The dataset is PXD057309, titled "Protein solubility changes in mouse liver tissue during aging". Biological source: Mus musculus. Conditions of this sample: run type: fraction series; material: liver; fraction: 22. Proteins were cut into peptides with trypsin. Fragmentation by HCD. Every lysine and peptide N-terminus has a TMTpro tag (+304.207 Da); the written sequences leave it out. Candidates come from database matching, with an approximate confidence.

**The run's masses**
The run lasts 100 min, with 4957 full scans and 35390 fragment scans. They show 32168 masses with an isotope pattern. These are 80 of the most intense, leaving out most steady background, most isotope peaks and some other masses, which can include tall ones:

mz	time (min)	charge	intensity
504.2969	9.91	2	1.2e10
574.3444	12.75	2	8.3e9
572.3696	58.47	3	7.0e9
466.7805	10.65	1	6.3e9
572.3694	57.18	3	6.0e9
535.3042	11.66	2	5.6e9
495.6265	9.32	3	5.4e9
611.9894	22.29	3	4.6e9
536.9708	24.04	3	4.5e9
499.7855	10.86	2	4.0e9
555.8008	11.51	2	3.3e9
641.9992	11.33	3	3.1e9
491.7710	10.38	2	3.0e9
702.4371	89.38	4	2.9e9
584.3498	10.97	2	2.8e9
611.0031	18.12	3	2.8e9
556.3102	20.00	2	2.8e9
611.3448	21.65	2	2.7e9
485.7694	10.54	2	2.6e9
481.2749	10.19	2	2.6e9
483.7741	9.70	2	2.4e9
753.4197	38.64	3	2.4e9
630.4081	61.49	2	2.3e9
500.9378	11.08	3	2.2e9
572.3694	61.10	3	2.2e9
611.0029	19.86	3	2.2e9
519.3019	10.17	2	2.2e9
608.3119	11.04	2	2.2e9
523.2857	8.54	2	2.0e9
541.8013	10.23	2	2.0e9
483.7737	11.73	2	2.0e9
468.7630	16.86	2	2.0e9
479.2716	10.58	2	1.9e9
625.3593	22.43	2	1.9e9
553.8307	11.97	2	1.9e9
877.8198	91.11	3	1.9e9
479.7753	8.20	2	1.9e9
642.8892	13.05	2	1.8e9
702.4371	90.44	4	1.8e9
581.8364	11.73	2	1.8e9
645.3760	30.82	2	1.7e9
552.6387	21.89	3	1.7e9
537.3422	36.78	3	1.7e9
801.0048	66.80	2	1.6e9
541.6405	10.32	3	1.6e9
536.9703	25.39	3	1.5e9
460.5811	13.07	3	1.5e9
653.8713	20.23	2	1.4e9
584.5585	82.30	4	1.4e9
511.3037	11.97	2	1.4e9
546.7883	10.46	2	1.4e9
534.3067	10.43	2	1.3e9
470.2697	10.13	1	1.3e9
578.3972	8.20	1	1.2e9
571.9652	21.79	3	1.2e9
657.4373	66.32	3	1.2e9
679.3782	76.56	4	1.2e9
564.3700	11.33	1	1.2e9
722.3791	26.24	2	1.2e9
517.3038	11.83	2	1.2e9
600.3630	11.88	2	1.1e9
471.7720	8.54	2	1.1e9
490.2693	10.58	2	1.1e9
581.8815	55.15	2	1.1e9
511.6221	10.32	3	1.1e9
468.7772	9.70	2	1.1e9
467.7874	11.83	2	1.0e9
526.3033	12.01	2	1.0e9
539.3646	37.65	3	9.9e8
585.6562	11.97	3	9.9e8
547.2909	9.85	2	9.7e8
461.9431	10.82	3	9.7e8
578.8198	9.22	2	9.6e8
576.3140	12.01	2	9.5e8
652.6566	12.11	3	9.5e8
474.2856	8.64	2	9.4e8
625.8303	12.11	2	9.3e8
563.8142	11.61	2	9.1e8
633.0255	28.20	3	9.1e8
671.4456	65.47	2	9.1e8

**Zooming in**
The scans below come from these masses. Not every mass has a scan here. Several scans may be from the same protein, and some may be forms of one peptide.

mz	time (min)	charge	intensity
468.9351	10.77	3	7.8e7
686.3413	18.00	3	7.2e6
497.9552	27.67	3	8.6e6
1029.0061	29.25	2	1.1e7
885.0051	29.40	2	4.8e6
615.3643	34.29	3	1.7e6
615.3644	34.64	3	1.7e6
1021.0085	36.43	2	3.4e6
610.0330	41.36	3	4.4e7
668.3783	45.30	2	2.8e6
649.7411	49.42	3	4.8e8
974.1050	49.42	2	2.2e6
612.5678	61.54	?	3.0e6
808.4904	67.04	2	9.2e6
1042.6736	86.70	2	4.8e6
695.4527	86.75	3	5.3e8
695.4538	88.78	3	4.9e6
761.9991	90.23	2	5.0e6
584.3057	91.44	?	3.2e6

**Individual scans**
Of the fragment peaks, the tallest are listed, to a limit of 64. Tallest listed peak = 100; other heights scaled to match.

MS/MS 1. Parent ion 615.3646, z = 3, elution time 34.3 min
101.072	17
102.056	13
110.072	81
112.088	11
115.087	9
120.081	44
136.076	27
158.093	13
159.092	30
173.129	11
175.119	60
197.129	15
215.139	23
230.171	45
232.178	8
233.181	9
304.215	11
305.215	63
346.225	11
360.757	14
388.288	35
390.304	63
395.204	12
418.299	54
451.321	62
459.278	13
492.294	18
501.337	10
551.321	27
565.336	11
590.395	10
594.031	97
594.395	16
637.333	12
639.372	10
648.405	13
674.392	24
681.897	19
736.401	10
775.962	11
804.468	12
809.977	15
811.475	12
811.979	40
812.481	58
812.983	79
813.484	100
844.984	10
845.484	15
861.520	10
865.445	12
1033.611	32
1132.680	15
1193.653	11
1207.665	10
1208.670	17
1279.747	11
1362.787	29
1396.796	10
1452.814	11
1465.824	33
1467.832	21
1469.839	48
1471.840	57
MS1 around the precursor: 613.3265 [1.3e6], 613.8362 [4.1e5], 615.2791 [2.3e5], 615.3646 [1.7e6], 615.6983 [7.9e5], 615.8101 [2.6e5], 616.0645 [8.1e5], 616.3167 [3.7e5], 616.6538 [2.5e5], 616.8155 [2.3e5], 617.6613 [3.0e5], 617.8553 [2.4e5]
Fragment matches: {"112.088": "immonium R-NH3", "120.081": "immonium F", "304.215": "y2++", "305.215": "whole tag", "346.225": "y3-NH3++", "390.304": "a1", "418.299": "b1", "451.321": "y1", "501.337": "b2-CH4SO", "565.336": "b2", "590.395": "y2-NH3", "594.031": "parent-CH4SO+++", "648.405": "b3-CH4SO", "811.475": "b4", "861.520": "b6-CH4SO", "1033.611": "y7", "1132.680": "y8", "1279.747": "y9", "1362.787": "y10-CH4SO"}
Assignment: IM[Oxidation]FVGGPNTRK
Estimated confidence: very high

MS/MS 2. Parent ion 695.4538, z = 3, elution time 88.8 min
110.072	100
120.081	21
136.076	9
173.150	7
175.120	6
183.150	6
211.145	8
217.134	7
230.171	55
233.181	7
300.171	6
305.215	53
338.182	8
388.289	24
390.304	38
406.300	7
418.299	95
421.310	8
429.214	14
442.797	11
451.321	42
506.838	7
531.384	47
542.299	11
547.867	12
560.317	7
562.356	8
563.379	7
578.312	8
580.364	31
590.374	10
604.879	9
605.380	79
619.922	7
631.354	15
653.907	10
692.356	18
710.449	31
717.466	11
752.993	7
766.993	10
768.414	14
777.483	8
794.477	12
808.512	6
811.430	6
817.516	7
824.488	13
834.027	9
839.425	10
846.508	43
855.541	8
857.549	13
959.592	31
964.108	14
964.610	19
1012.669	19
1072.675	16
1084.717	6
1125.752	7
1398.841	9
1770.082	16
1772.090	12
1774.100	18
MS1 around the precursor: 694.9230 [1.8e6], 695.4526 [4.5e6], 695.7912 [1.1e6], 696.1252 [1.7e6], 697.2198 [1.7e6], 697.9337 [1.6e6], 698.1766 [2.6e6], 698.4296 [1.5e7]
Fragment matches: {"305.215": "whole tag", "390.304": "a1", "418.299": "b1", "429.214": "int IWE", "451.321": "y1", "506.838": "y3++", "531.384": "b2", "542.299": "int IWEL", "562.356": "y2-H2O", "563.379": "y4++", "580.364": "y2", "619.922": "y5++", "717.466": "b3", "752.993": "b7++", "777.483": "y7++", "808.512": "b8-H2O++", "817.516": "b8++", "834.027": "y8++", "846.508": "b4", "959.592": "b5", "1012.669": "y3", "1072.675": "b6", "1125.752": "y4"}
Assignment: IIWELIKEK
Estimated confidence: very high

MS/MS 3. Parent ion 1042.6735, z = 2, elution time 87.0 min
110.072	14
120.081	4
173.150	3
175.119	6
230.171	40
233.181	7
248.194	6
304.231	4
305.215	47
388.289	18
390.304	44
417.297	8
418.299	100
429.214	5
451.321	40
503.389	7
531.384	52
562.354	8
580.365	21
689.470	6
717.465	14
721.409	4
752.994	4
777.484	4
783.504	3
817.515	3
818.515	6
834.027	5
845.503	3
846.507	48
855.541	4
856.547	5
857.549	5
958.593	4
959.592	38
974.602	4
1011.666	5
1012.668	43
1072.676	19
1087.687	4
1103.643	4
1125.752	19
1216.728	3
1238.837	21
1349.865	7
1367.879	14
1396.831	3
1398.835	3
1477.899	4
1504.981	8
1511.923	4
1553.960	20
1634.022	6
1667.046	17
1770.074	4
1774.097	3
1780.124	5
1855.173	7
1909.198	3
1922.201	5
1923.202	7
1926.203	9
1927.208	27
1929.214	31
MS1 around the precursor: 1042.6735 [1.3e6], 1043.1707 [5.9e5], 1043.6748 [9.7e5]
Same neutral mass as scan 2, at another charge, but 2 min earlier. The peaks in common include that scan's b7++, b8++, y1, y2, y3, y4, y7++ and y8++.
Fragment matches: {"305.215": "whole tag", "390.304": "a1", "418.299": "b1", "429.214": "int IWE", "451.321": "y1", "503.389": "a2", "531.384": "b2", "562.354": "y2-H2O", "580.365": "y2", "689.470": "a3", "717.465": "b3", "752.994": "b7++", "777.484": "y7++", "817.515": "b8++", "818.515": "a4", "834.027": "y8++", "846.507": "b4", "959.592": "b5", "1012.668": "y3", "1072.676": "b6", "1125.752": "y4", "1238.837": "y5", "1349.865": "y6-H2O", "1367.879": "y6", "1504.981": "b7", "1553.960": "y7", "1634.022": "b8", "1667.046": "y8"}
Assignment: IIWELIKEK
Estimated confidence: very high

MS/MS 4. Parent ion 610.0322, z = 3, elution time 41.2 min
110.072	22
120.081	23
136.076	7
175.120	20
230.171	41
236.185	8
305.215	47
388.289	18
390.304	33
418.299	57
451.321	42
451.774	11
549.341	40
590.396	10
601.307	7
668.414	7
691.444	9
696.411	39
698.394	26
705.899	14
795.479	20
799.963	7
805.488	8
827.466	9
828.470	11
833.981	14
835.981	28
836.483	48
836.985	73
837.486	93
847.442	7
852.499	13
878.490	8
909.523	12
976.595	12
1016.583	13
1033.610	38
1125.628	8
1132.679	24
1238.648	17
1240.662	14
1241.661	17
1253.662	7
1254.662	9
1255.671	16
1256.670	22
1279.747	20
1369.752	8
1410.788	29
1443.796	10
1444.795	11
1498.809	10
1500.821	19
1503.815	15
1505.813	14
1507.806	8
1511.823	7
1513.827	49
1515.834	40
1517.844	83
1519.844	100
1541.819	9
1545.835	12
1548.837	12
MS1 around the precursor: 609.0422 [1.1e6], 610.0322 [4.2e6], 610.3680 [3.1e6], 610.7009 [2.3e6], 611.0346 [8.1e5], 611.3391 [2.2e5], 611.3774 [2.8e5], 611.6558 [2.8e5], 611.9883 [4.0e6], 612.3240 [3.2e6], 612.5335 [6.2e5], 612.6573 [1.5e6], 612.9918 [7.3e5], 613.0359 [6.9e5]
Compared with scan 1, this peptide measures about 16.00 Da lighter. The peaks in common include that scan's b1, y1, y7, y8 and y9. Shifted by that mass: scan 1's b2 to 549.341, b4 to 795.479.
Fragment matches: {"120.081": "immonium F", "305.215": "whole tag", "390.304": "a1", "418.299": "b1", "451.321": "y1", "451.774": "y5-NH3++", "549.341": "b2", "590.396": "y2-NH3", "668.414": "a3", "691.444": "y3-NH3", "696.411": "b3", "705.899": "y10++", "795.479": "b4", "805.488": "y4-NH3", "852.499": "b5", "909.523": "b6", "976.595": "y6", "1016.583": "y7-NH3", "1033.610": "y7", "1132.679": "y8", "1279.747": "y9", "1410.788": "y10"}
Assignment: IMFVGGPNTRK
Estimated confidence: very high

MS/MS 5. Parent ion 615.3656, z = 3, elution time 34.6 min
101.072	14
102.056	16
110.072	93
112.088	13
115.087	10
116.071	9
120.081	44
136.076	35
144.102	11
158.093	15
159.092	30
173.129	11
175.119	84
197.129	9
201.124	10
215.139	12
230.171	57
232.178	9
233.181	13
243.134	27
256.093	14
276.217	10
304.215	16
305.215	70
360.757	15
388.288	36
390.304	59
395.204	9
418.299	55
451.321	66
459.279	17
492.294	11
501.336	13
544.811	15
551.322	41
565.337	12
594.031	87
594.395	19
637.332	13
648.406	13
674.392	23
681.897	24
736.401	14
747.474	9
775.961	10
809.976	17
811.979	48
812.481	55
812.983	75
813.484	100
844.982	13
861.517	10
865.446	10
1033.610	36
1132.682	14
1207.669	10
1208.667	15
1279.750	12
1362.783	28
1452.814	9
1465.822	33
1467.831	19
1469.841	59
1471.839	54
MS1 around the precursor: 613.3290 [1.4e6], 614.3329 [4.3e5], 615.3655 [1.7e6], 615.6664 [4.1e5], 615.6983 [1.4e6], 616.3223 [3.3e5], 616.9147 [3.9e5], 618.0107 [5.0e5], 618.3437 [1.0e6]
Same precursor as scan 1 and at about the same time. Recurring here: that scan's b1, b2, y1, y2++, y7, y8 and y9.
Fragment matches: {"112.088": "immonium R-NH3", "120.081": "immonium F", "304.215": "y2++", "305.215": "whole tag", "390.304": "a1", "418.299": "b1", "451.321": "y1", "501.336": "b2-CH4SO", "565.337": "b2", "594.031": "parent-CH4SO+++", "648.406": "b3-CH4SO", "747.474": "b4-CH4SO", "861.517": "b6-CH4SO", "1033.610": "y7", "1132.682": "y8", "1279.750": "y9", "1362.783": "y10-CH4SO"}
Assignment: IM[Oxidation]FVGGPNTRK
Estimated confidence: very high

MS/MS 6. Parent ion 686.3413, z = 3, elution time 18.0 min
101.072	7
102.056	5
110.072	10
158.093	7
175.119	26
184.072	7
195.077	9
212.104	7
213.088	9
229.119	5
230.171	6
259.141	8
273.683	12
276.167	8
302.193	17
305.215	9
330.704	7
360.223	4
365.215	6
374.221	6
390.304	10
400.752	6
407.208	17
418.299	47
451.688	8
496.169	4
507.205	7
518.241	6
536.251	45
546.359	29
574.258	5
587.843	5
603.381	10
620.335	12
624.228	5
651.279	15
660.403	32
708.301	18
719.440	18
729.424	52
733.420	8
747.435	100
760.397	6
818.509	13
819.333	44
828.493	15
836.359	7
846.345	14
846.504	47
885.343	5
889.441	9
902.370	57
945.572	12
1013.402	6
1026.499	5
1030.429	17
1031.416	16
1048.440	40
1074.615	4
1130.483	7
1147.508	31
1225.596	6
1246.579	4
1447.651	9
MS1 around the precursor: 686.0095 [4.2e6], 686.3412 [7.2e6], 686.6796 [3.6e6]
Fragment matches: {"101.072": "immonium Q", "102.056": "immonium E", "158.093": "y1-NH3", "175.119": "y1", "229.119": "int VE", "259.141": "y2-NH3", "276.167": "y2", "305.215": "whole tag", "390.304": "a1", "407.208": "y3", "418.299": "b1", "518.241": "y4-H2O", "536.251": "y4", "546.359": "b2", "603.381": "b3", "651.279": "y5", "660.403": "b4", "708.301": "y6", "719.440": "a5", "729.424": "b5-H2O", "747.435": "b5", "818.509": "a6", "819.333": "y7-NH3", "828.493": "b6-H2O", "836.359": "y7", "846.504": "b6", "945.572": "b7", "1048.440": "y9-CH4SO", "1074.615": "b8", "1147.508": "y10-CH4SO", "1246.579": "y11-CH4SO", "1447.651": "y14-CH4SO"}
Assignment: IQGGSVVEM[Oxidation]QGDEMTR
Estimated confidence: very high

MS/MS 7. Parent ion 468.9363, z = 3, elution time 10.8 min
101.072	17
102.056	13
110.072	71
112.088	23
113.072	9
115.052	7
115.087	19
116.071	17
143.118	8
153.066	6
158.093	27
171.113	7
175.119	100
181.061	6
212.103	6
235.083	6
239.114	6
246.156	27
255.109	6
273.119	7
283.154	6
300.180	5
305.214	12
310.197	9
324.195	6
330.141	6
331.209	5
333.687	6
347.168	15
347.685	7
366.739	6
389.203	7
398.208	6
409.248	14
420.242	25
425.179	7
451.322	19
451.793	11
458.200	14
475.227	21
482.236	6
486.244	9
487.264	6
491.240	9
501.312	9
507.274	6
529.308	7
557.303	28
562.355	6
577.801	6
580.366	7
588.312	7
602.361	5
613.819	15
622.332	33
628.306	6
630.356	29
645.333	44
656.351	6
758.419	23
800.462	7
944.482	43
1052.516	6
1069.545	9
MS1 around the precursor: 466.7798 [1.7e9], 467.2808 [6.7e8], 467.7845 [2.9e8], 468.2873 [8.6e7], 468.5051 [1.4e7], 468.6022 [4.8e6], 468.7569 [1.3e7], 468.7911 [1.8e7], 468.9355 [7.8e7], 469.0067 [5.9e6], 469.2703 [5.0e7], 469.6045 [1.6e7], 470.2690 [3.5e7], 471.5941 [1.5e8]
Fragment matches: {"101.072": "immonium Q", "102.056": "immonium E", "112.088": "immonium R-NH3", "143.118": "int IG-CO", "158.093": "y1-NH3", "171.113": "int IG", "175.119": "y1", "273.119": "y2-NH3", "305.214": "whole tag", "324.195": "b3++", "330.141": "y3-NH3", "347.168": "y3", "409.248": "b5++", "458.200": "y4-NH3", "475.227": "y4", "501.312": "b2-NH3", "588.312": "y5", "628.306": "y6-NH3", "630.356": "b3-NH3", "645.333": "y6", "758.419": "y7", "800.462": "b5-NH3", "944.482": "y9"}
Assignment: RGEIGLQGDR
Estimated confidence: very high

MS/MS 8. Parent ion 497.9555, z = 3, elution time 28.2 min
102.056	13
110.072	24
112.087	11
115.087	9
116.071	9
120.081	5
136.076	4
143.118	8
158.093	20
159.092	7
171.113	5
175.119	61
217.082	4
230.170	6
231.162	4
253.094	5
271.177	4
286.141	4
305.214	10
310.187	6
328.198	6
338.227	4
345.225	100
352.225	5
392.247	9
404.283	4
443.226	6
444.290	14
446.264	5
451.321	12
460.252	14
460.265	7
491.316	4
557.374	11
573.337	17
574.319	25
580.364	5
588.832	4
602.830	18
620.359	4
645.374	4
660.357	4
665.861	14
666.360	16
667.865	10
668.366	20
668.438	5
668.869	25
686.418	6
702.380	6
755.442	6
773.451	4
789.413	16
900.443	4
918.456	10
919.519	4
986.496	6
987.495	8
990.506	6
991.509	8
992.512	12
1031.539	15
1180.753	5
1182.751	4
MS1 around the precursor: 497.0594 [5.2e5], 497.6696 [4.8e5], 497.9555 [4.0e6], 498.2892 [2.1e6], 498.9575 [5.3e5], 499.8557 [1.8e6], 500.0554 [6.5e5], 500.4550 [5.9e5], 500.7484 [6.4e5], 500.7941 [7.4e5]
Fragment matches: {"102.056": "immonium E", "112.087": "immonium R-NH3", "143.118": "int GL-CO", "158.093": "y1-NH3", "171.113": "int GL", "175.119": "y1", "217.082": "int ES", "231.162": "b1++", "271.177": "y2-NH3", "286.141": "int LDG", "305.214": "whole tag", "328.198": "y3-NH3", "345.225": "y3", "352.225": "b3++", "443.226": "y4-NH3", "460.252": "y4", "460.265": "b5++", "557.374": "b2-NH3", "573.337": "y5", "574.319": "b7++", "602.830": "b8++", "686.418": "b3-NH3", "702.380": "y6", "773.451": "b4-NH3", "789.413": "y7", "900.443": "y8-H2O", "918.456": "y8", "919.519": "b5", "1031.539": "y9"}
Assignment: RLESELDGLR
Estimated confidence: very high

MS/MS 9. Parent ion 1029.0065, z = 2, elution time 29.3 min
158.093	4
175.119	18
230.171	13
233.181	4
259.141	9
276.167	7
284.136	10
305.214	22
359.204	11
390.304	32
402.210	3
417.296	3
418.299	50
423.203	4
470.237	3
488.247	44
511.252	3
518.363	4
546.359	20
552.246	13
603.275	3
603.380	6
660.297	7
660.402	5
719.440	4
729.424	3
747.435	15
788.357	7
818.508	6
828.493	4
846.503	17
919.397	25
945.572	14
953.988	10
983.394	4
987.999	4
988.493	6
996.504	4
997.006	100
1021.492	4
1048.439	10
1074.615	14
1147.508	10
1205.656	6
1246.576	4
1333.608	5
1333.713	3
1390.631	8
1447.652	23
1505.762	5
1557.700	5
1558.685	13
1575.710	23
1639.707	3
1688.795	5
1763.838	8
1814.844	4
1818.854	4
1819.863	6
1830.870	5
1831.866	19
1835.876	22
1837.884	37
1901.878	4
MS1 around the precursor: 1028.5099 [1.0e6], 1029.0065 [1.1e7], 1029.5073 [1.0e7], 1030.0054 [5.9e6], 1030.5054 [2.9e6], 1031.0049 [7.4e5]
The same neutral mass as scan 6, at another charge, but 11 min later. A modification may sit on another residue here, which would move the fragments between the two sites. Recurring here: scan 6's b3, b4, b5, b6, b7, b8, y1 and y2.
Fragment matches: {"158.093": "y1-NH3", "175.119": "y1", "259.141": "y2-NH3", "276.167": "y2", "305.214": "whole tag", "359.204": "y3-CH4SO", "390.304": "a1", "418.299": "b1", "423.203": "y3", "488.247": "y4-CH4SO", "518.363": "a2", "546.359": "b2", "552.246": "y4", "603.275": "y5-CH4SO", "603.380": "b3", "660.297": "y6-CH4SO", "660.402": "b4", "719.440": "a5", "729.424": "b5-H2O", "747.435": "b5", "788.357": "y7-CH4SO", "818.508": "a6", "828.493": "b6-H2O", "846.503": "b6", "919.397": "y8-CH4SO", "945.572": "b7", "983.394": "y8", "997.006": "parent-CH4SO++", "1048.439": "y9-CH4SO", "1074.615": "b8", "1147.508": "y10-CH4SO", "1205.656": "b9", "1246.576": "y11-CH4SO", "1333.608": "y12-CH4SO", "1333.713": "b10", "1390.631": "y13-CH4SO", "1447.652": "y14-CH4SO", "1505.762": "b12", "1575.710": "y15-CH4SO", "1639.707": "y15", "1763.838": "b14-H2O"}
Assignment: IQGGSVVEMQGDEM[Oxidation]TR
Estimated confidence: very high

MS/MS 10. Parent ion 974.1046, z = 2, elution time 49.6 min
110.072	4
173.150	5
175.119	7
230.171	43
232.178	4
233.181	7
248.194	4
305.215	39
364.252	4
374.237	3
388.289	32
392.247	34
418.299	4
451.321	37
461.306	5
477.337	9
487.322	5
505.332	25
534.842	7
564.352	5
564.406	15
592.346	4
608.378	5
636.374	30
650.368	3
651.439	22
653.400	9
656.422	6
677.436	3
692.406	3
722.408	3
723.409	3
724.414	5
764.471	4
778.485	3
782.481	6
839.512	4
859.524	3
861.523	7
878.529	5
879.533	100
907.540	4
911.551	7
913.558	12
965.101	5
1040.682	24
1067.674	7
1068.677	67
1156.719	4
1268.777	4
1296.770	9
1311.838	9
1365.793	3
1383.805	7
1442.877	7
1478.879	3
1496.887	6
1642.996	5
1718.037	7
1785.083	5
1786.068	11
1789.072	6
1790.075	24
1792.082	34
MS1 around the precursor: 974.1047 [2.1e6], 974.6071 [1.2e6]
Fragment matches: {"305.215": "whole tag", "364.252": "a1", "392.247": "b1", "451.321": "y1", "477.337": "a2", "487.322": "b2-H2O", "505.332": "b2", "534.842": "b4++", "564.352": "int MK", "564.406": "y2", "608.378": "a3", "636.374": "b3", "651.439": "y3", "656.422": "y6++", "677.436": "int IMK", "692.406": "b7++", "764.471": "y4-H2O", "778.485": "y8++", "782.481": "y4", "861.523": "y5-H2O", "879.533": "y5", "965.101": "parent-H2O++", "1040.682": "a4", "1068.677": "b4", "1268.777": "a6", "1296.770": "b6", "1311.838": "y6", "1365.793": "b7-H2O", "1383.805": "b7", "1442.877": "y7", "1478.879": "b8-H2O", "1496.887": "b8"}
Assignment: SIMKPMSLK
Estimated confidence: very high

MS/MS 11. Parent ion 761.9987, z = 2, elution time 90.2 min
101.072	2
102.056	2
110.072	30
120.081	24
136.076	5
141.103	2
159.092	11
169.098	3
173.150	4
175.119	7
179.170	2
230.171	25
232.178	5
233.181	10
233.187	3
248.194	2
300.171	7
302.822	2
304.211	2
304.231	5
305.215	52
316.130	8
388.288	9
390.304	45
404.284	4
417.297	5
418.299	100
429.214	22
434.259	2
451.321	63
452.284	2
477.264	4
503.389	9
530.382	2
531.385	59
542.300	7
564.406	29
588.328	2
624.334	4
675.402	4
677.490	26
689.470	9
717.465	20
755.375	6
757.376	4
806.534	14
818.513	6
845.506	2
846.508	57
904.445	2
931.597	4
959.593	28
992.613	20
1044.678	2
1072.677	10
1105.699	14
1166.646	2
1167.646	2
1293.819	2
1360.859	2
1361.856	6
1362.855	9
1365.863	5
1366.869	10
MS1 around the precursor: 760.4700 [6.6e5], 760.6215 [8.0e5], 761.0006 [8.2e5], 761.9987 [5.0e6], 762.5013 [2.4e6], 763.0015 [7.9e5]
Fragment matches: {"102.056": "immonium E", "159.092": "immonium W", "300.171": "int IW", "305.215": "whole tag", "316.130": "int WE", "390.304": "a1", "418.299": "b1", "429.214": "int IWE", "451.321": "y1", "503.389": "a2", "531.385": "b2", "542.300": "int IWEL", "564.406": "y2", "677.490": "y3", "689.470": "a3", "717.465": "b3", "806.534": "y4", "818.513": "a4", "846.508": "b4", "931.597": "a5", "959.593": "b5", "992.613": "y5", "1044.678": "a6", "1072.677": "b6", "1105.699": "y6"}
Assignment: IIWELIK
Estimated confidence: low
Could also be: LIWEILK, low

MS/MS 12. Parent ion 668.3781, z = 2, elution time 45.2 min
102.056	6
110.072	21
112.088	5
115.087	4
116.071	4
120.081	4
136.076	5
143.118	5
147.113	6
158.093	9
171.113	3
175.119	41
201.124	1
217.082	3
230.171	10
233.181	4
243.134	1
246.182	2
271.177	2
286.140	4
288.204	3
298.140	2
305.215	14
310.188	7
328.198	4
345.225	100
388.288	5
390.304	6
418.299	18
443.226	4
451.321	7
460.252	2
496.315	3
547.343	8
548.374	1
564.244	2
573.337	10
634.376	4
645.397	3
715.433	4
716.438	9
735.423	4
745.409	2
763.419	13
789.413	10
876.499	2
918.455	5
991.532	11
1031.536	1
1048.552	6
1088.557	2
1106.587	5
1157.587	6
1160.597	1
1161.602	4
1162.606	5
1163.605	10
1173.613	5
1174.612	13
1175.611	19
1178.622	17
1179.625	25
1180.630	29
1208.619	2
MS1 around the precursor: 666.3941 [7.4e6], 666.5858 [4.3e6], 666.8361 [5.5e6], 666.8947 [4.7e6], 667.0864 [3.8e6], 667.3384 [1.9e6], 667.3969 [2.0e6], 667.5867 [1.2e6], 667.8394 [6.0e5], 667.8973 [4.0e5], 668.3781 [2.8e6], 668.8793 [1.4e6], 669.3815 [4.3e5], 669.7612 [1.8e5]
Relative to scan 8, this peptide measures about 156.10 Da lighter. Recurring here: scan 8's y1, y3, y4, y5, y7 and y8. Shifted by that mass: scan 8's b5 to 763.419 (b4 here).
Fragment matches: {"102.056": "immonium E", "112.088": "immonium R-NH3", "143.118": "int GL-CO", "158.093": "y1-NH3", "171.113": "int GL", "175.119": "y1", "217.082": "int ES", "243.134": "int EL", "271.177": "y2-NH3", "286.140": "int LDG", "288.204": "y2", "305.215": "whole tag", "328.198": "y3-NH3", "345.225": "y3", "390.304": "a1", "418.299": "b1", "443.226": "y4-NH3", "460.252": "y4", "547.343": "b2", "573.337": "y5", "634.376": "b3", "735.423": "a4", "745.409": "b4-H2O", "763.419": "b4", "789.413": "y7", "876.499": "b5", "918.455": "y8", "991.532": "b6", "1048.552": "b7"}
Assignment: LESELDGLR
Estimated confidence: very high

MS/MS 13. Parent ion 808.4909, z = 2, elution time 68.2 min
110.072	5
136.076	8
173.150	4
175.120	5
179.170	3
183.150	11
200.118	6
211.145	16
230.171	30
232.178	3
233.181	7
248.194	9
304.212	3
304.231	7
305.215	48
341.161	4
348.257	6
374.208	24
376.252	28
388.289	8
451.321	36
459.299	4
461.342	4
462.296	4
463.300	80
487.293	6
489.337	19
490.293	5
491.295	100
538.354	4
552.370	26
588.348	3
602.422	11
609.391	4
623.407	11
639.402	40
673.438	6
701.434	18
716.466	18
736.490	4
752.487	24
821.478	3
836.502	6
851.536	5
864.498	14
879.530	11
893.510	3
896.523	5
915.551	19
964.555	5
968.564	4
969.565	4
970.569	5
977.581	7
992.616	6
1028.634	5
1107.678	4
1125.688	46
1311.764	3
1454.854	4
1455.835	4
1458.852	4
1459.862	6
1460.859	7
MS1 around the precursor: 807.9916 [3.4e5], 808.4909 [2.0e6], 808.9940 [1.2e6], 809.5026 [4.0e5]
Fragment matches: {"136.076": "immonium Y", "183.150": "int PL-CO", "211.145": "int PL", "305.215": "whole tag", "374.208": "int PLY", "451.321": "y1", "463.300": "a1", "487.293": "int PLYL", "491.295": "b1", "552.370": "y2", "588.348": "b2", "639.402": "y3", "673.438": "a3", "701.434": "b3", "752.487": "y4", "836.502": "a4", "864.498": "b4", "915.551": "y5", "977.581": "b5", "1028.634": "y6", "1107.678": "y7-H2O", "1125.688": "y7"}
Assignment: WPLYLSTK
Estimated confidence: very high

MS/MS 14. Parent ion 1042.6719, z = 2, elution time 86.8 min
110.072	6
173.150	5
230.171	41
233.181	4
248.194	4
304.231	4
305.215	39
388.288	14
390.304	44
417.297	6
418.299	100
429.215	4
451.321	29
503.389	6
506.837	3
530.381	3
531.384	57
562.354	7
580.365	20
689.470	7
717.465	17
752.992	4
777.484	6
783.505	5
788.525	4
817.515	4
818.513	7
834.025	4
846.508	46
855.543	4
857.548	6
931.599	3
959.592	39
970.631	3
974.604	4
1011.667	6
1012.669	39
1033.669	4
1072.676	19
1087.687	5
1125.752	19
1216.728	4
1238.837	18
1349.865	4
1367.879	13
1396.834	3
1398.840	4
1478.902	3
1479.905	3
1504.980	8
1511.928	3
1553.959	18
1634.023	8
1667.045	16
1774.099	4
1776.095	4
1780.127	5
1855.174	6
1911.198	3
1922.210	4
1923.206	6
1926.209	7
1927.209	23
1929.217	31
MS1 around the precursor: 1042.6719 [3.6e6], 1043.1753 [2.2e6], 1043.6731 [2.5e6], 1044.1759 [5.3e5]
Same precursor as scan 3 and at about the same time. Recurring here: that scan's y3, y4, y5, y6, y7, y7++, y8 and y8++.
Fragment matches: {"305.215": "whole tag", "390.304": "a1", "418.299": "b1", "429.215": "int IWE", "451.321": "y1", "503.389": "a2", "531.384": "b2", "562.354": "y2-H2O", "580.365": "y2", "689.470": "a3", "717.465": "b3", "752.992": "b7++", "777.484": "y7++", "788.525": "int ELIK", "817.515": "b8++", "818.513": "a4", "834.025": "y8++", "846.508": "b4", "931.599": "a5", "959.592": "b5", "1012.669": "y3", "1033.669": "parent-H2O++", "1072.676": "b6", "1125.752": "y4", "1238.837": "y5", "1349.865": "y6-H2O", "1367.879": "y6", "1504.980": "b7", "1553.959": "y7", "1634.023": "b8", "1667.045": "y8"}
Assignment: IIWELIKEK
Estimated confidence: very high

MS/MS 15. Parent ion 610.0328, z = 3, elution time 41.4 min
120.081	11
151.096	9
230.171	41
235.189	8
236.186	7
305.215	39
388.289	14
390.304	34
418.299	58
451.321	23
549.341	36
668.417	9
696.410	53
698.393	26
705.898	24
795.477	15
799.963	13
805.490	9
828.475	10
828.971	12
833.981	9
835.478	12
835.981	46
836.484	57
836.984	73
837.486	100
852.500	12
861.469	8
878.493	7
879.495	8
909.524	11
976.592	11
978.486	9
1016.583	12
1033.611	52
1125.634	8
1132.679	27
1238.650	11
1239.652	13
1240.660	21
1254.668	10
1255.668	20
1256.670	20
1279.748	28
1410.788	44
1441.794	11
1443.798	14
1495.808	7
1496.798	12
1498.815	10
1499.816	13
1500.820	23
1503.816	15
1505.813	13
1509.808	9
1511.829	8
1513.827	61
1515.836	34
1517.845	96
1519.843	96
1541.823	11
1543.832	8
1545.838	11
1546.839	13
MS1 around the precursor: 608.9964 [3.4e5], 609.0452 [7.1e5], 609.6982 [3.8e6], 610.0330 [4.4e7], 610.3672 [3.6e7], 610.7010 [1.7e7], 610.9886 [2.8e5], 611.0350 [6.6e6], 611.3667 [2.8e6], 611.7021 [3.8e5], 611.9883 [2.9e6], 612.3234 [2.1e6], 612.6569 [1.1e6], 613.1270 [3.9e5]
The same precursor as scan 4 and at about the same time. The peaks in common include scan 4's b6, y1, y6, y7, y8, y9, y10 and y10++.
Fragment matches: {"120.081": "immonium F", "305.215": "whole tag", "390.304": "a1", "418.299": "b1", "451.321": "y1", "549.341": "b2", "668.417": "a3", "696.410": "b3", "705.898": "y10++", "795.477": "b4", "805.490": "y4-NH3", "852.500": "b5", "909.524": "b6", "976.592": "y6", "1016.583": "y7-NH3", "1033.611": "y7", "1132.679": "y8", "1279.748": "y9", "1410.788": "y10"}
Assignment: IMFVGGPNTRK
Estimated confidence: very high

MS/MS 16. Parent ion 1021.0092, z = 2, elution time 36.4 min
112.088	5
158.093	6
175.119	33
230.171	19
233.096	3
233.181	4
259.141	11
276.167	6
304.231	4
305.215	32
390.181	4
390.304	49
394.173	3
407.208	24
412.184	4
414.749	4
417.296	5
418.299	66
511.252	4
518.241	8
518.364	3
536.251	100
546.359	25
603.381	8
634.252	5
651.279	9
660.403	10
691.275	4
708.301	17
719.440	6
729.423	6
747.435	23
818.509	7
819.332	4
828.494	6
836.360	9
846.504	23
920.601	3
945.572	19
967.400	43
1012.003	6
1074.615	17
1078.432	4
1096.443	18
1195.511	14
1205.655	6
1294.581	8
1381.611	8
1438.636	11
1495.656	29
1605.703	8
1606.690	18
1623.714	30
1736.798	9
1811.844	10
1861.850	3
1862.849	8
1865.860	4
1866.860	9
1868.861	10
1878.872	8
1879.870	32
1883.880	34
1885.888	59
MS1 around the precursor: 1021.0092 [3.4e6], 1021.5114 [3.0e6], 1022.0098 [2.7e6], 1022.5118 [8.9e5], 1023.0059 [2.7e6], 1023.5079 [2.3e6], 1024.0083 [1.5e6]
Against scan 9, this peptide measures about 15.99 Da lighter. The peaks in common include that scan's b4, b5, b6, b7, b8, b9, y1 and y2. Moved by the same mass: scan 9's y3 to 407.208, y4 to 536.251, y8 to 967.400, y15 to 1623.714.
Fragment matches: {"112.088": "immonium R-NH3", "158.093": "y1-NH3", "175.119": "y1", "233.096": "int MT", "259.141": "y2-NH3", "276.167": "y2", "305.215": "whole tag", "390.181": "y3-NH3", "390.304": "a1", "407.208": "y3", "418.299": "b1", "518.241": "y4-H2O", "518.364": "a2", "536.251": "y4", "546.359": "b2", "603.381": "b3", "634.252": "y5-NH3", "651.279": "y5", "660.403": "b4", "691.275": "y6-NH3", "708.301": "y6", "719.440": "a5", "729.423": "b5-H2O", "747.435": "b5", "818.509": "a6", "819.332": "y7-NH3", "828.494": "b6-H2O", "836.360": "y7", "846.504": "b6", "945.572": "b7", "967.400": "y8", "1012.003": "parent-H2O++", "1074.615": "b8", "1078.432": "y9-H2O", "1096.443": "y9", "1195.511": "y10", "1205.655": "b9", "1294.581": "y11", "1381.611": "y12", "1438.636": "y13", "1495.656": "y14", "1605.703": "y15-H2O", "1606.690": "y15-NH3", "1623.714": "y15"}
Assignment: IQGGSVVEMQGDEMTR
Estimated confidence: very high

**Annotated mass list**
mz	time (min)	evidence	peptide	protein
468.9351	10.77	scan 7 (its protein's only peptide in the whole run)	RGEIGLQGDR	Col6a5 (rests on one peptide)
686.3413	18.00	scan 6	IQGGSVVEM[Oxidation]QGDEMTR	Idh1
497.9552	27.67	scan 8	RLESELDGLR	Haao
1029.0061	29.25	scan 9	IQGGSVVEMQGDEM[Oxidation]TR	Idh1
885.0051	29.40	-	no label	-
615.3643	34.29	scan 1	IM[Oxidation]FVGGPNTRK	Haao
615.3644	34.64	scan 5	IM[Oxidation]FVGGPNTRK	Haao
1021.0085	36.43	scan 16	IQGGSVVEMQGDEMTR	Idh1
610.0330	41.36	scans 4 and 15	IMFVGGPNTRK	Haao
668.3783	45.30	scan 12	LESELDGLR	Haao
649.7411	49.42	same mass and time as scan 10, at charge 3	SIMKPMSLK	Haao
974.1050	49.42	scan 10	SIMKPMSLK	Haao
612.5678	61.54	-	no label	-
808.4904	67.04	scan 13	WPLYLSTK	Idh1 (or a close relative)
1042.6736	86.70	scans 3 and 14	IIWELIKEK	Idh1
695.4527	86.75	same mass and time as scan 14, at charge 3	IIWELIKEK	Idh1
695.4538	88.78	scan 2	IIWELIKEK	Idh1
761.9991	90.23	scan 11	IIWELIK (I or L uncertain)	Idh1 (or a close relative)
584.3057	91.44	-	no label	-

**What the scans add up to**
- Scans 1, 4, 5, 8, 10, 12 and 15: 4 peptides of 3-hydroxyanthranilate 3,4-dioxygenase (Haao, Q78JT3). These scans cover residues 34-44, 108-117 and 176-184 of its 286 residues.
- Scans 2, 3, 6, 9, 11, 13, 14 and 16: 4 peptides of Isocitrate dehydrogenase [NADP] cytoplasmic (Idh1, O88844). These scans cover residues 5-29 and 205-212 of its 414 residues. 2 of the peptides could also come from a close relative.